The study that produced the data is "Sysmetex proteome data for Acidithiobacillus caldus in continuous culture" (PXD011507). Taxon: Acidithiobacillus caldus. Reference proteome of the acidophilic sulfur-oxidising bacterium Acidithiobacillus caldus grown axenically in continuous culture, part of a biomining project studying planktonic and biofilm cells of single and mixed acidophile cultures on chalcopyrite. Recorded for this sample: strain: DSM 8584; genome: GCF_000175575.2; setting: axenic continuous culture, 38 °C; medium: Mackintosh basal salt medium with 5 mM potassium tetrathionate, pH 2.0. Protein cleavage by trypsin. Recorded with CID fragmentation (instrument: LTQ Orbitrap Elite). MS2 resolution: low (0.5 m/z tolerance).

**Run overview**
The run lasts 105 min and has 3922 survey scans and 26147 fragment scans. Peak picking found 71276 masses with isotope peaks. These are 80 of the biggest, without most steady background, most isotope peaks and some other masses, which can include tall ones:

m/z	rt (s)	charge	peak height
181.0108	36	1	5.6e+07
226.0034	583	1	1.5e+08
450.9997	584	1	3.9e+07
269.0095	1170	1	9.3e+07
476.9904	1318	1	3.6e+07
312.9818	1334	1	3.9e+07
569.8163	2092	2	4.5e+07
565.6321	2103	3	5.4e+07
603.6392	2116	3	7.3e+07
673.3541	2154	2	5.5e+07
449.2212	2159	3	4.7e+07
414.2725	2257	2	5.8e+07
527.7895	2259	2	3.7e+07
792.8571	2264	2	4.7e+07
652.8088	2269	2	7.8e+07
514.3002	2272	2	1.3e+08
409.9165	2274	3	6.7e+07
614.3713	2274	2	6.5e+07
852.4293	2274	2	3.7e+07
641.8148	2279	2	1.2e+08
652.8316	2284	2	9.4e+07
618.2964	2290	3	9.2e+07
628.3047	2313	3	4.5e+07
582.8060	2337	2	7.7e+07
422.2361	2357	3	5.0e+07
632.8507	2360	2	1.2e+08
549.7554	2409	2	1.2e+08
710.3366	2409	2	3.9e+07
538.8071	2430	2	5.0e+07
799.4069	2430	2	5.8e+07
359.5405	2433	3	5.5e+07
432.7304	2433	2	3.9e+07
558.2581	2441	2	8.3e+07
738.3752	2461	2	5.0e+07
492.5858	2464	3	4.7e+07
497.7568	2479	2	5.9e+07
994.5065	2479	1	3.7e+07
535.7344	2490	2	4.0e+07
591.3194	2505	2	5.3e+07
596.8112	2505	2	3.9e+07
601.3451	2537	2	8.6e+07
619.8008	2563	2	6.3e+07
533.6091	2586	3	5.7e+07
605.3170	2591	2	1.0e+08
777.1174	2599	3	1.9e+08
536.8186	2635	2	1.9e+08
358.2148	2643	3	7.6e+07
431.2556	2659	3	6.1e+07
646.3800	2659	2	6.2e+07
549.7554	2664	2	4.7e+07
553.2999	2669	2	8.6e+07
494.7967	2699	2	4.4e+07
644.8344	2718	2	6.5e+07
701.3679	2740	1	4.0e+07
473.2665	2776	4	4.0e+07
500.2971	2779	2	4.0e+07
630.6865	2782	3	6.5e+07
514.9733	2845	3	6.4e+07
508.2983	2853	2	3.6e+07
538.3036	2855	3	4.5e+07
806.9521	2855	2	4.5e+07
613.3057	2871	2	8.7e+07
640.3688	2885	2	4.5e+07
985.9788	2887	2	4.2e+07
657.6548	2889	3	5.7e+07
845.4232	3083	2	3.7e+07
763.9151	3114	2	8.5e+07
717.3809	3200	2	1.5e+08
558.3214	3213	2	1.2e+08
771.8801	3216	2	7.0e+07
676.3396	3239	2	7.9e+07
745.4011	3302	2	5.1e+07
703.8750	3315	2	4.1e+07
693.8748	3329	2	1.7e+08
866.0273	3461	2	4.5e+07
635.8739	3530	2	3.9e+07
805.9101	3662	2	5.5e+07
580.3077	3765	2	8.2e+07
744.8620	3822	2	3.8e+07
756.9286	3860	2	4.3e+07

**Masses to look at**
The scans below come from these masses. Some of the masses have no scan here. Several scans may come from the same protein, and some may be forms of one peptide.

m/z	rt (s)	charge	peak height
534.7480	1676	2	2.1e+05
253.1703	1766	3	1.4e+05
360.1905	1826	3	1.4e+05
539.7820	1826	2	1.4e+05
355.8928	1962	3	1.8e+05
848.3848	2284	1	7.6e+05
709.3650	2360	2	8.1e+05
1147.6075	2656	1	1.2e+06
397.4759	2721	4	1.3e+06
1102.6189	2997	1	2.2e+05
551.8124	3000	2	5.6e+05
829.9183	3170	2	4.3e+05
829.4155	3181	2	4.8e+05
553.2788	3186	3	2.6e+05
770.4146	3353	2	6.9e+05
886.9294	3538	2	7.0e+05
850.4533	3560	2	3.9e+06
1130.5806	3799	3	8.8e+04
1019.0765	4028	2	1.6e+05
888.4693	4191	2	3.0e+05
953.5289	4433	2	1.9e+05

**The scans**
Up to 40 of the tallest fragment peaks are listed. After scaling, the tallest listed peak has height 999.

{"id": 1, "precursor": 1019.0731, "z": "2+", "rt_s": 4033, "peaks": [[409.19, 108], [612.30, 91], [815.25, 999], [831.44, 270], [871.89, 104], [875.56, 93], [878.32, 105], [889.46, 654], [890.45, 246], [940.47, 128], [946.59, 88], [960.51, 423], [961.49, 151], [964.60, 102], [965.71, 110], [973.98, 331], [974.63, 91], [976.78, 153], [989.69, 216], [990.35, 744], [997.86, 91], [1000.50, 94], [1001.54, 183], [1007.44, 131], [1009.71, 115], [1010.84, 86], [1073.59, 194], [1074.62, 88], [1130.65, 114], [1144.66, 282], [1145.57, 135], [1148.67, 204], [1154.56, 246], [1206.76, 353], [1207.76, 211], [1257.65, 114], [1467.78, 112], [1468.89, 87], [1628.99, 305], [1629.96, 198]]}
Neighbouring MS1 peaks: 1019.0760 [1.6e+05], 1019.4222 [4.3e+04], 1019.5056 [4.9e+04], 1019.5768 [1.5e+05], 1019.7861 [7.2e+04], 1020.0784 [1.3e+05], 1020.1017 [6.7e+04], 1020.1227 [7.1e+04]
Peak assignments: [(889.46, "y9"), (960.51, "y10"), (1073.59, "y11"), (1144.66, "y12"), (1257.65, "y13"), (1467.78, "y15"), (964.60, "b11"), (1148.67, "b13"), (875.56, "b10-H2O"), (946.59, "b11-H2O"), (1130.65, "b13-H2O"), (890.45, "y9 13C"), (961.49, "y10 13C"), (1074.62, "y11 13C"), (1145.57, "y12 13C"), (1468.89, "y15 13C")]
Peptide: LGLATGGPILALAPGAEYGPAK, probability 0.90

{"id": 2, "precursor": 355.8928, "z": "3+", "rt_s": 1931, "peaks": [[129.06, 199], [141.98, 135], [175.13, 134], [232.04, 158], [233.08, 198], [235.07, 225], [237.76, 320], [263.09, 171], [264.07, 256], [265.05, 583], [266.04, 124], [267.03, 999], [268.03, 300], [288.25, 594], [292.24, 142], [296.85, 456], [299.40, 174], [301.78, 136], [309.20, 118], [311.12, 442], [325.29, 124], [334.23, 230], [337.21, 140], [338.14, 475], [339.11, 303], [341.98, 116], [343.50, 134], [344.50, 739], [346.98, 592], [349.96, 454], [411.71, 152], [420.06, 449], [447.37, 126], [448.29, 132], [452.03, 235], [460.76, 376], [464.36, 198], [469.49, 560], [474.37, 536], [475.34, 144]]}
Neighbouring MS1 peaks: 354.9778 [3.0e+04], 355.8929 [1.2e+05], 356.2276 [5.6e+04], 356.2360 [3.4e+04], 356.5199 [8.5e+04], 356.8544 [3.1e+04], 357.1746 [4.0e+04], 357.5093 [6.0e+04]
Peak assignments: [(474.37, "y4"), (237.76, "y4++"), (301.78, "y5++"), (420.06, "y7++"), (469.49, "y8++"), (464.36, "b4"), (296.85, "b5++"), (129.06, "y1-H2O"), (309.20, "b3-H2O"), (349.96, "p-H2O+++"), (475.34, "y4 13C")]
Peptide: KVVHKPMVK, probability 0.98

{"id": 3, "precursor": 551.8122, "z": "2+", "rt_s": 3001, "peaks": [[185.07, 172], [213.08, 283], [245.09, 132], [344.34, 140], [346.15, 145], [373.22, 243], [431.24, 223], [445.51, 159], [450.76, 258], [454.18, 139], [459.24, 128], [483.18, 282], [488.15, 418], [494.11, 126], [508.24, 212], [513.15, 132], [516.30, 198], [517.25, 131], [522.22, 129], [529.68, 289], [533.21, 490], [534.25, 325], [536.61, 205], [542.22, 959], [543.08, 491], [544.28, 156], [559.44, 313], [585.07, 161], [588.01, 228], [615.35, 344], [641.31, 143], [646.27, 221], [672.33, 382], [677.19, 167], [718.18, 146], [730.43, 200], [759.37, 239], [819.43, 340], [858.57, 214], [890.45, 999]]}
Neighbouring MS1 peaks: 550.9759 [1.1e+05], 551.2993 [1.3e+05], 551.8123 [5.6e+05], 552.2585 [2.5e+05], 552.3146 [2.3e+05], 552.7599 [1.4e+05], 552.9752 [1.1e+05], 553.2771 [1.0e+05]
Peak assignments: [(373.22, "y3"), (488.15, "y4"), (559.44, "y5"), (672.33, "y6"), (819.43, "y7"), (890.45, "y8"), (213.08, "b2"), (431.24, "b4"), (615.35, "b6"), (730.43, "b7"), (185.07, "a2"), (516.30, "a5")]
Peptide: LVAFLADPEK, probability 0.99

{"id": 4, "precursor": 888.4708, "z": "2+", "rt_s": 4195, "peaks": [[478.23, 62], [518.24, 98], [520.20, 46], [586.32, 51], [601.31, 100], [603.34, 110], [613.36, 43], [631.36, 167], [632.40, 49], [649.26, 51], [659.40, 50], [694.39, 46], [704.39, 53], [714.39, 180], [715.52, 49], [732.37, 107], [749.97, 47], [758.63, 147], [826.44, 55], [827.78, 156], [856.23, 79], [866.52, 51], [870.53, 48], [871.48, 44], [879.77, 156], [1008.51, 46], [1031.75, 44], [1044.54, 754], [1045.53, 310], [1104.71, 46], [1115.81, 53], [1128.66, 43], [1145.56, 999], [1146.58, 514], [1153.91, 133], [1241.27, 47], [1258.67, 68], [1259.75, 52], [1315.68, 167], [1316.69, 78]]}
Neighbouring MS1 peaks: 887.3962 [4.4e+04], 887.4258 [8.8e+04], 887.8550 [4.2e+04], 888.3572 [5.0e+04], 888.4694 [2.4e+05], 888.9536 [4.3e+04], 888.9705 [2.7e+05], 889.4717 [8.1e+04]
Peak assignments: [(478.23, "y4"), (1044.54, "y9"), (1145.56, "y10"), (1258.67, "y11"), (1315.68, "y12"), (758.63, "y14++"), (518.24, "b5"), (631.36, "b6"), (732.37, "b7"), (613.36, "b6-H2O"), (714.39, "b7-H2O"), (603.34, "a6"), (704.39, "a7"), (879.77, "p-H2O++"), (632.40, "b6 13C"), (715.52, "b7-H2O 13C"), (1045.53, "y9 13C"), (1146.58, "y10 13C"), (1259.75, "y11 13C"), (1316.69, "y12 13C")]
Peptide: IFAEGITPEQVIAEMK, probability 0.90

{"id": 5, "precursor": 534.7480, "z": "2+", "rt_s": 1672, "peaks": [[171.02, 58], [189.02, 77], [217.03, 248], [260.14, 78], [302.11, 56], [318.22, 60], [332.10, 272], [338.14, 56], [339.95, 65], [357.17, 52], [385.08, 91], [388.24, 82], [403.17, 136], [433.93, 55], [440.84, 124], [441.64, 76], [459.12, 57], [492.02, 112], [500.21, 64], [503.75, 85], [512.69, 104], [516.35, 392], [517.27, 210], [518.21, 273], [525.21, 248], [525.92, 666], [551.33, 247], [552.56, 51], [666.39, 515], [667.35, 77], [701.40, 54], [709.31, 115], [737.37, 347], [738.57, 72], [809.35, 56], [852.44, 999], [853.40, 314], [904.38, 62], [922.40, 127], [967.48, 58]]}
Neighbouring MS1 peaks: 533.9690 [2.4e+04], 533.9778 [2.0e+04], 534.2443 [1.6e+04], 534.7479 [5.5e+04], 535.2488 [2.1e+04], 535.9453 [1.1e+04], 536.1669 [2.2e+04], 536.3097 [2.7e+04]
Peak assignments: [(260.14, "y2"), (388.24, "y3"), (551.33, "y4"), (666.39, "y5"), (737.37, "y6"), (852.44, "y7"), (967.48, "y8"), (217.03, "b2"), (332.10, "b3"), (403.17, "b4"), (518.21, "b5"), (809.35, "b7"), (922.40, "b8"), (385.08, "b4-H2O"), (500.21, "b5-H2O"), (904.38, "b8-H2O"), (189.02, "a2"), (525.92, "p-H2O++"), (667.35, "y5 13C"), (738.57, "y6 13C"), (853.40, "y7 13C")]
Peptide: TDDADYQIK, probability 0.99

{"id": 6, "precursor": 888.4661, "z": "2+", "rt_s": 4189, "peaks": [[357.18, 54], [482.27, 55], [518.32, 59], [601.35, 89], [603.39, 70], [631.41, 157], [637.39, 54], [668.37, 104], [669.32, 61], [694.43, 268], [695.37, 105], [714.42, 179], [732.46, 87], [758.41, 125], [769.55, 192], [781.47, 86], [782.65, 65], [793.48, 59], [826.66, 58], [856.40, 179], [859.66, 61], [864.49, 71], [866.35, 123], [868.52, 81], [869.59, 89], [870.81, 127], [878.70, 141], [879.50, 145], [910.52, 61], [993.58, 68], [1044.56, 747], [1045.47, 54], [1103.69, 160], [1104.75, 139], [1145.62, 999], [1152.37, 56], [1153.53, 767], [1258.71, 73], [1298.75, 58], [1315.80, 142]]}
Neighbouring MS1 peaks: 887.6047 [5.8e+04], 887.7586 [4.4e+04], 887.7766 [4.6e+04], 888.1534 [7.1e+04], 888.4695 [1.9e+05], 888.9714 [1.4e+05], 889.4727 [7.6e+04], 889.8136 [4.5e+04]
The same precursor as scan 4 and at about the same time. Shared peaks include that scan's b5, b6, b7, y9, y10, y11, y12 and y14++.
Peak assignments: [(1044.56, "y9"), (1145.62, "y10"), (1258.71, "y11"), (1315.80, "y12"), (758.41, "y14++"), (518.32, "b5"), (631.41, "b6"), (732.46, "b7"), (714.42, "b7-H2O"), (603.39, "a6"), (879.50, "p-H2O++"), (1045.47, "y9 13C")]
Peptide: IFAEGITPEQVIAEMK, probability 0.90

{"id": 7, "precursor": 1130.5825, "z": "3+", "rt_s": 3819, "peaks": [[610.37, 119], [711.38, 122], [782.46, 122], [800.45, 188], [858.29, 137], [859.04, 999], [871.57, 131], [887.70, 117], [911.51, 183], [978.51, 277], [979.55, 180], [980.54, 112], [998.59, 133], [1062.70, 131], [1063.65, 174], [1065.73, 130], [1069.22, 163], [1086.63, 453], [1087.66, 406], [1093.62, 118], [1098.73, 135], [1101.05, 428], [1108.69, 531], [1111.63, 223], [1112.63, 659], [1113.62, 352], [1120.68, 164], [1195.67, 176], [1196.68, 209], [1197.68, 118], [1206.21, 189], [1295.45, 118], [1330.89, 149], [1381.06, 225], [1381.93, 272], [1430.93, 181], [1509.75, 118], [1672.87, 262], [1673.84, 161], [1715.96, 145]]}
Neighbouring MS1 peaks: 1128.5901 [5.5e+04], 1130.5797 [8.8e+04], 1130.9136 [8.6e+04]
Peak assignments: none
Peptide: no peptide assigned

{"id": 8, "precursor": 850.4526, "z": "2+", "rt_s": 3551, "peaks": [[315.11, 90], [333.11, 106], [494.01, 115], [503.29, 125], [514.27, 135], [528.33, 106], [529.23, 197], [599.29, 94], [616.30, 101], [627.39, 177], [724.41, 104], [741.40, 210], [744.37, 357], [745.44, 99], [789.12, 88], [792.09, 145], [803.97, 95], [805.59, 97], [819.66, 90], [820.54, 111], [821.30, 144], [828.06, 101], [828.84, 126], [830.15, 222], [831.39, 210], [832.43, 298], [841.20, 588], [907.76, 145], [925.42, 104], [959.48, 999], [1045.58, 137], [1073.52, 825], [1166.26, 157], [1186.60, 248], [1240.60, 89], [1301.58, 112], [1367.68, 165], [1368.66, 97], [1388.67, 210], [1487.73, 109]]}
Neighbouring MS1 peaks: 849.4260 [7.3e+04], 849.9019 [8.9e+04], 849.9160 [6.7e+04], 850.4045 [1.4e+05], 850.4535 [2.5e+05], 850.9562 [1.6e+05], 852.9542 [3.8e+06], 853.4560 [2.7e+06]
Peak assignments: [(333.11, "y3"), (503.29, "y5"), (616.30, "y6"), (959.48, "y9"), (1073.52, "y10"), (1186.60, "y11"), (1301.58, "y12"), (1388.67, "y13"), (1487.73, "y14"), (744.37, "y14++"), (514.27, "b5"), (627.39, "b6"), (741.40, "b7"), (1367.68, "b13"), (315.11, "y3-H2O"), (528.33, "y10-H2O++"), (724.41, "b7-NH3"), (820.54, "b8-H2O"), (599.29, "y6-NH3 or a6"), (841.20, "p-H2O++"), (1368.66, "b13 13C")]
Peptide: IVVSDINPDMLAVGEK, probability 0.99

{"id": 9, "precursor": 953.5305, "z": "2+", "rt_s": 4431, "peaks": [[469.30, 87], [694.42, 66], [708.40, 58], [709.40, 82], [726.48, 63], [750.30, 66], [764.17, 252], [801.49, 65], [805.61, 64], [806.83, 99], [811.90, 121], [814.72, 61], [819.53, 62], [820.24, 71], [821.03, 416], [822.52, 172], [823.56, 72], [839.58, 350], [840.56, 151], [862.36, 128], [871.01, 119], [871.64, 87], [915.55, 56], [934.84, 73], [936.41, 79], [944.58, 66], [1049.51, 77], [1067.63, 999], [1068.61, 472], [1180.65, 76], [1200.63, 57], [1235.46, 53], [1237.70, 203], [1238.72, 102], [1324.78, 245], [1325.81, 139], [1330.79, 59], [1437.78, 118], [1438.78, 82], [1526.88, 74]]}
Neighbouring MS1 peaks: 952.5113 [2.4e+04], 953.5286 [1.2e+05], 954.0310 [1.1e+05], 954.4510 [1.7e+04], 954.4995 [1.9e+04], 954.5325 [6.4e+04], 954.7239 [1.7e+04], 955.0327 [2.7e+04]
Peak assignments: [(1067.63, "y10"), (1180.65, "y11"), (1237.70, "y12"), (1324.78, "y13"), (1437.78, "y14"), (469.30, "b4"), (726.48, "b7"), (839.58, "b8"), (1330.79, "b13"), (1526.88, "b15"), (764.17, "b15++"), (871.01, "b17++"), (1049.51, "y10-H2O"), (708.40, "b7-H2O"), (709.40, "b7-NH3"), (822.52, "b8-NH3"), (944.58, "p-H2O++"), (840.56, "b8 13C"), (1068.61, "y10 13C"), (1238.72, "y12 13C"), (1325.81, "y13 13C"), (1438.78, "y14 13C")]
Peptide: IQNILSGLPEHAGPVLTF, probability 0.99

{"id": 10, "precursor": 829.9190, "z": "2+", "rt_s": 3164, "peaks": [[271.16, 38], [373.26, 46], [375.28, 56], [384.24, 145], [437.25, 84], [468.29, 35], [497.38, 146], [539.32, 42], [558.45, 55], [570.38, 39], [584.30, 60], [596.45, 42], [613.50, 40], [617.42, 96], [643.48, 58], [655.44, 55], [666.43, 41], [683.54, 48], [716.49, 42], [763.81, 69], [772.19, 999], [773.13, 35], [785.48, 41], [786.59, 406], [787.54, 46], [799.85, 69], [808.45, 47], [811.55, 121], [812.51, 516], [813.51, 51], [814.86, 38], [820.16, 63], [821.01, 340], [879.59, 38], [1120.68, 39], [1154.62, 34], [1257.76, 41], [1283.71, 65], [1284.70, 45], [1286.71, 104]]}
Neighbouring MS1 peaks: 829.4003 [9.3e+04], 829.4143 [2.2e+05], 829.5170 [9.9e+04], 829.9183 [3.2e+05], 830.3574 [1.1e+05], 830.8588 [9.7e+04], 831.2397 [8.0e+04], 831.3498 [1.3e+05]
Peak assignments: [(375.28, "y3"), (716.49, "y6"), (879.59, "y7"), (1257.76, "y10"), (772.19, "y12++"), (1154.62, "b9"), (1283.71, "b10"), (271.16, "y2-NH3"), (384.24, "b3-NH3"), (373.26, "a3"), (1284.70, "b10 13C")]
Peptide: DRESYQYLVESIR isolated at M+1, probability 0.99

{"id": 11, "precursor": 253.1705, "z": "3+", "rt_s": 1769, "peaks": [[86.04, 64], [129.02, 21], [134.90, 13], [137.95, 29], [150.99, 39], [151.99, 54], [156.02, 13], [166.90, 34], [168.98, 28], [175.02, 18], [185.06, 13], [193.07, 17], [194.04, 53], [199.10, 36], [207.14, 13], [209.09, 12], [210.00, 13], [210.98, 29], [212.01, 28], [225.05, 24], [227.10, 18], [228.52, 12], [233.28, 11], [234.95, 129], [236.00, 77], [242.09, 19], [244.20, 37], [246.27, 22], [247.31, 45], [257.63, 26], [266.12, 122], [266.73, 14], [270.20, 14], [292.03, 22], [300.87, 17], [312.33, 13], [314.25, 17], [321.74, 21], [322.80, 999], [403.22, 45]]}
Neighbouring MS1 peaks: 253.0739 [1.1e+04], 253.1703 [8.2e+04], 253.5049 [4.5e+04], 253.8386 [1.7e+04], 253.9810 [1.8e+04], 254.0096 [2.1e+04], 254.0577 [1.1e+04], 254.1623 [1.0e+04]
Peak assignments: [(86.04, "L/I immonium")]
Peptide: ALSVVLR, probability 0.70 or something else, probability 0.30

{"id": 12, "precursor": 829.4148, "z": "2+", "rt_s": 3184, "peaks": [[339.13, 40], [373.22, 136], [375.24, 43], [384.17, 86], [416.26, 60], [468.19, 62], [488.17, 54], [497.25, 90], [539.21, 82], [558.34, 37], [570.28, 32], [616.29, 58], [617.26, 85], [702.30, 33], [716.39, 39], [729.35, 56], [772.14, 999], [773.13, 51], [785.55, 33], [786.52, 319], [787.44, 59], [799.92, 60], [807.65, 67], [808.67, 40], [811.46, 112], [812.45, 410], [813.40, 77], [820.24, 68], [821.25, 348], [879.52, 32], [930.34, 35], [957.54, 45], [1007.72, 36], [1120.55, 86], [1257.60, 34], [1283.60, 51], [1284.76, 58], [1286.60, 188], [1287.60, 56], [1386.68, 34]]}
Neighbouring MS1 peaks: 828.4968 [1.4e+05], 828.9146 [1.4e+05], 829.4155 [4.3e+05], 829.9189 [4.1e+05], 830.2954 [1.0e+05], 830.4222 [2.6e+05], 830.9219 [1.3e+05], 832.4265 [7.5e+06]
Peak assignments: [(375.24, "y3"), (716.39, "y6"), (879.52, "y7"), (1007.72, "y8"), (1257.60, "y10"), (1386.68, "y11"), (772.14, "y12++"), (488.17, "b4"), (1283.60, "b10"), (384.17, "b3-NH3"), (373.22, "a3"), (821.25, "p-NH3++")]
Peptide: DRESYQYLVESIR, probability 0.99

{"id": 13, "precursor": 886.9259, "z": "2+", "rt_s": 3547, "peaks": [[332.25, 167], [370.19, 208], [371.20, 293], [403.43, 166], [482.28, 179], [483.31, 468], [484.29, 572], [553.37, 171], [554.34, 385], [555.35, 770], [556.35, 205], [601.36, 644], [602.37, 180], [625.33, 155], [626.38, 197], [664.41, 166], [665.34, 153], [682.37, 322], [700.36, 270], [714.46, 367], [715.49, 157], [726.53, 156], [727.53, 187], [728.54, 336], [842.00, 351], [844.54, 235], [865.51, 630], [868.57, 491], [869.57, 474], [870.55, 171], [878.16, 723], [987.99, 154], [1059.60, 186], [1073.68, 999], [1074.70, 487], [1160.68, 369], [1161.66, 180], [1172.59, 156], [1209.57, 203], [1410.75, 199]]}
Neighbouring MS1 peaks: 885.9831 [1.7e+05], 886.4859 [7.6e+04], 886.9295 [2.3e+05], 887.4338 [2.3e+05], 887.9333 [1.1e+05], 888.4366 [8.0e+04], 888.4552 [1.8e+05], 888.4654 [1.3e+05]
Peak assignments: none
Peptide: no confident match

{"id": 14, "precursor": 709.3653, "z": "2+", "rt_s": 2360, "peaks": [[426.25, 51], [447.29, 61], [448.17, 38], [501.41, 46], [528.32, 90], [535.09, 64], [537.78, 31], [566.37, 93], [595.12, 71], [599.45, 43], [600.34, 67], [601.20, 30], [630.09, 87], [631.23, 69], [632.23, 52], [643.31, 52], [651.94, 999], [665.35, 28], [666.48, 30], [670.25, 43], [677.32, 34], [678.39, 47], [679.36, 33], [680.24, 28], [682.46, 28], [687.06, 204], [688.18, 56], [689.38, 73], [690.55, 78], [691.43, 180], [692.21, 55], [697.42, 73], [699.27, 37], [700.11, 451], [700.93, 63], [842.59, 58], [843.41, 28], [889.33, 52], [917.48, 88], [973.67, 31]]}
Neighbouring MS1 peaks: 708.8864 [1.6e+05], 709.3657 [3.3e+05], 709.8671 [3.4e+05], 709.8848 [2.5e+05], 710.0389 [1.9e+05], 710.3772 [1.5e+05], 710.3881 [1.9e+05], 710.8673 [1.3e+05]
Peak assignments: [(600.34, "y6"), (697.42, "y7"), (917.48, "y9"), (651.94, "y12++"), (889.33, "b8"), (528.32, "b10-H2O++"), (700.11, "p-H2O++"), (601.20, "y6 13C")]
Peptide: DNRDGYPAAIGIR, probability 0.99

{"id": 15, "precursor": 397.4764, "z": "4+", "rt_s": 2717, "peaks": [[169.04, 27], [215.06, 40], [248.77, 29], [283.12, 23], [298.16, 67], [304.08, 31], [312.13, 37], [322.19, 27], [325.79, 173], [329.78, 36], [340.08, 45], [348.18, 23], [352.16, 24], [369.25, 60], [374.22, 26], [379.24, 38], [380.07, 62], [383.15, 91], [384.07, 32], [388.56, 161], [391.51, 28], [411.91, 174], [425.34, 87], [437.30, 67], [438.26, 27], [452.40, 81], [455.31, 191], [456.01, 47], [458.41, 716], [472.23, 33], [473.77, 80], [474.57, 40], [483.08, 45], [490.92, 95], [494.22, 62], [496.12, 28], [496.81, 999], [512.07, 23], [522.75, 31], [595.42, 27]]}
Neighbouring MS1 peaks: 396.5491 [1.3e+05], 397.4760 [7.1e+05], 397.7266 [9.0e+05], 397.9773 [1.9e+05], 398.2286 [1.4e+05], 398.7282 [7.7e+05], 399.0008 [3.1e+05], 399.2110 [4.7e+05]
Peak assignments: [(312.13, "y2"), (425.34, "y3"), (496.12, "y4"), (595.42, "y5"), (455.31, "y9++"), (458.41, "y13+++"), (215.06, "b2"), (452.40, "y13-H2O+++"), (383.15, "b7++ or y7++"), (411.91, "y8++ or b8++"), (496.81, "b10++ or y14+++")]
Peptide: VDVHNLSGGIVAIHR, probability 0.99

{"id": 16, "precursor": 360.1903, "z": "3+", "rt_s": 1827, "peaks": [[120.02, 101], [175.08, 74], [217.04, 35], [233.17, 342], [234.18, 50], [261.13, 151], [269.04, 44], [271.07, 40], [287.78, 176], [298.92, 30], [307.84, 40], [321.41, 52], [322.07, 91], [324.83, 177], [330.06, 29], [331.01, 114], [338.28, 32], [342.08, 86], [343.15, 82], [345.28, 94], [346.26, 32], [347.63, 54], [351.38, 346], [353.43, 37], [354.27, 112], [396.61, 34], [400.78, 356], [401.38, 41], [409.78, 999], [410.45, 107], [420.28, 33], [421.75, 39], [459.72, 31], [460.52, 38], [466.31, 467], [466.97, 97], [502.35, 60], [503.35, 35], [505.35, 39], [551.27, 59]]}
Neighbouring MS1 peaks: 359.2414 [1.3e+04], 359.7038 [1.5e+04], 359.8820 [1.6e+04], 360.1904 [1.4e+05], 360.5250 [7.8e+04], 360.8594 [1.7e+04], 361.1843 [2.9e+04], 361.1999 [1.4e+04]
Peak assignments: [(287.78, "y5++"), (345.28, "y6++"), (409.78, "y7++"), (466.31, "y8++"), (261.13, "b2"), (505.35, "b4"), (466.97, "b8++"), (233.17, "a2"), (354.27, "p-H2O+++"), (120.02, "F immonium")]
Peptide: FLEDGDRVK, probability 0.99

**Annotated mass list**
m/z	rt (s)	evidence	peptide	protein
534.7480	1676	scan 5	TDDADYQIK	infC
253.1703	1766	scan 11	ALSVVLR (uncertain)	Pilus assembly protein PilZ (A0A1E7YR98), if the peptide is right
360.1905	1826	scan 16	FLEDGDRVK	infC
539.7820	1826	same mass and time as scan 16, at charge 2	FLEDGDRVK	infC
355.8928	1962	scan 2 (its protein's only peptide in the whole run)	KVVHKPMVK	Acid shock protein (A0A1E7YLE8) (rests on one peptide)
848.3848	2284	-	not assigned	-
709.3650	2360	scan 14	DNRDGYPAAIGIR	Pilus assembly protein PilZ (A0A1E7YR98)
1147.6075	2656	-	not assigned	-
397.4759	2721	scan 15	VDVHNLSGGIVAIHR	ubiE
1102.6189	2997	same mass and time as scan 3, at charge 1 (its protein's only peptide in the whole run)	LVAFLADPEK	Sulfur oxidation c-type cytochrome SoxX (A0A1E7YWW0) (rests on one peptide)
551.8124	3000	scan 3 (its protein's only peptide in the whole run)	LVAFLADPEK	Sulfur oxidation c-type cytochrome SoxX (A0A1E7YWW0) (rests on one peptide)
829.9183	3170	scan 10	DRESYQYLVESIR isolated at M+1	ubiE
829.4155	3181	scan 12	DRESYQYLVESIR	ubiE
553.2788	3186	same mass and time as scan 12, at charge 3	DRESYQYLVESIR	ubiE
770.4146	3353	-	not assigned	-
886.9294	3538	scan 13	not assigned	-
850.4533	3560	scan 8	IVVSDINPDMLAVGEK	ubiE
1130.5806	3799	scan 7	not assigned	-
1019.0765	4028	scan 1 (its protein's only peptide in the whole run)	LGLATGGPILALAPGAEYGPAK	lipopolysaccharide heptosyltransferase II (A0A1E7YQ61) (rests on one peptide)
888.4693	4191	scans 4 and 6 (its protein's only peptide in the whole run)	IFAEGITPEQVIAEMK	NADH-quinone oxidoreductase subunit F (A0A1E7YTN6) (rests on one peptide)
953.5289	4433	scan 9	IQNILSGLPEHAGPVLTF	Pilus assembly protein PilZ (A0A1E7YR98)

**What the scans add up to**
- Scans 5 and 16: 2 peptides of Translation initiation factor IF-3 (infC, A0A1E7YRM7). These scans cover residues 84-92 and 99-107 of its 160 residues.
- Scans 8, 10, 12 and 15: 3 peptides of Ubiquinone/menaquinone biosynthesis C-methyltransferase UbiE (ubiE, A0A1E7YLS4). These scans cover residues 103-118, 213-225 and 245-259 of its 264 residues.
- Scans 9 and 14: 2 peptides of Pilus assembly protein PilZ (BAE27_00540, A0A1E7YR98). These scans cover residues 76-88 and 100-117 of its 117 residues. Scan 11 may belong here too.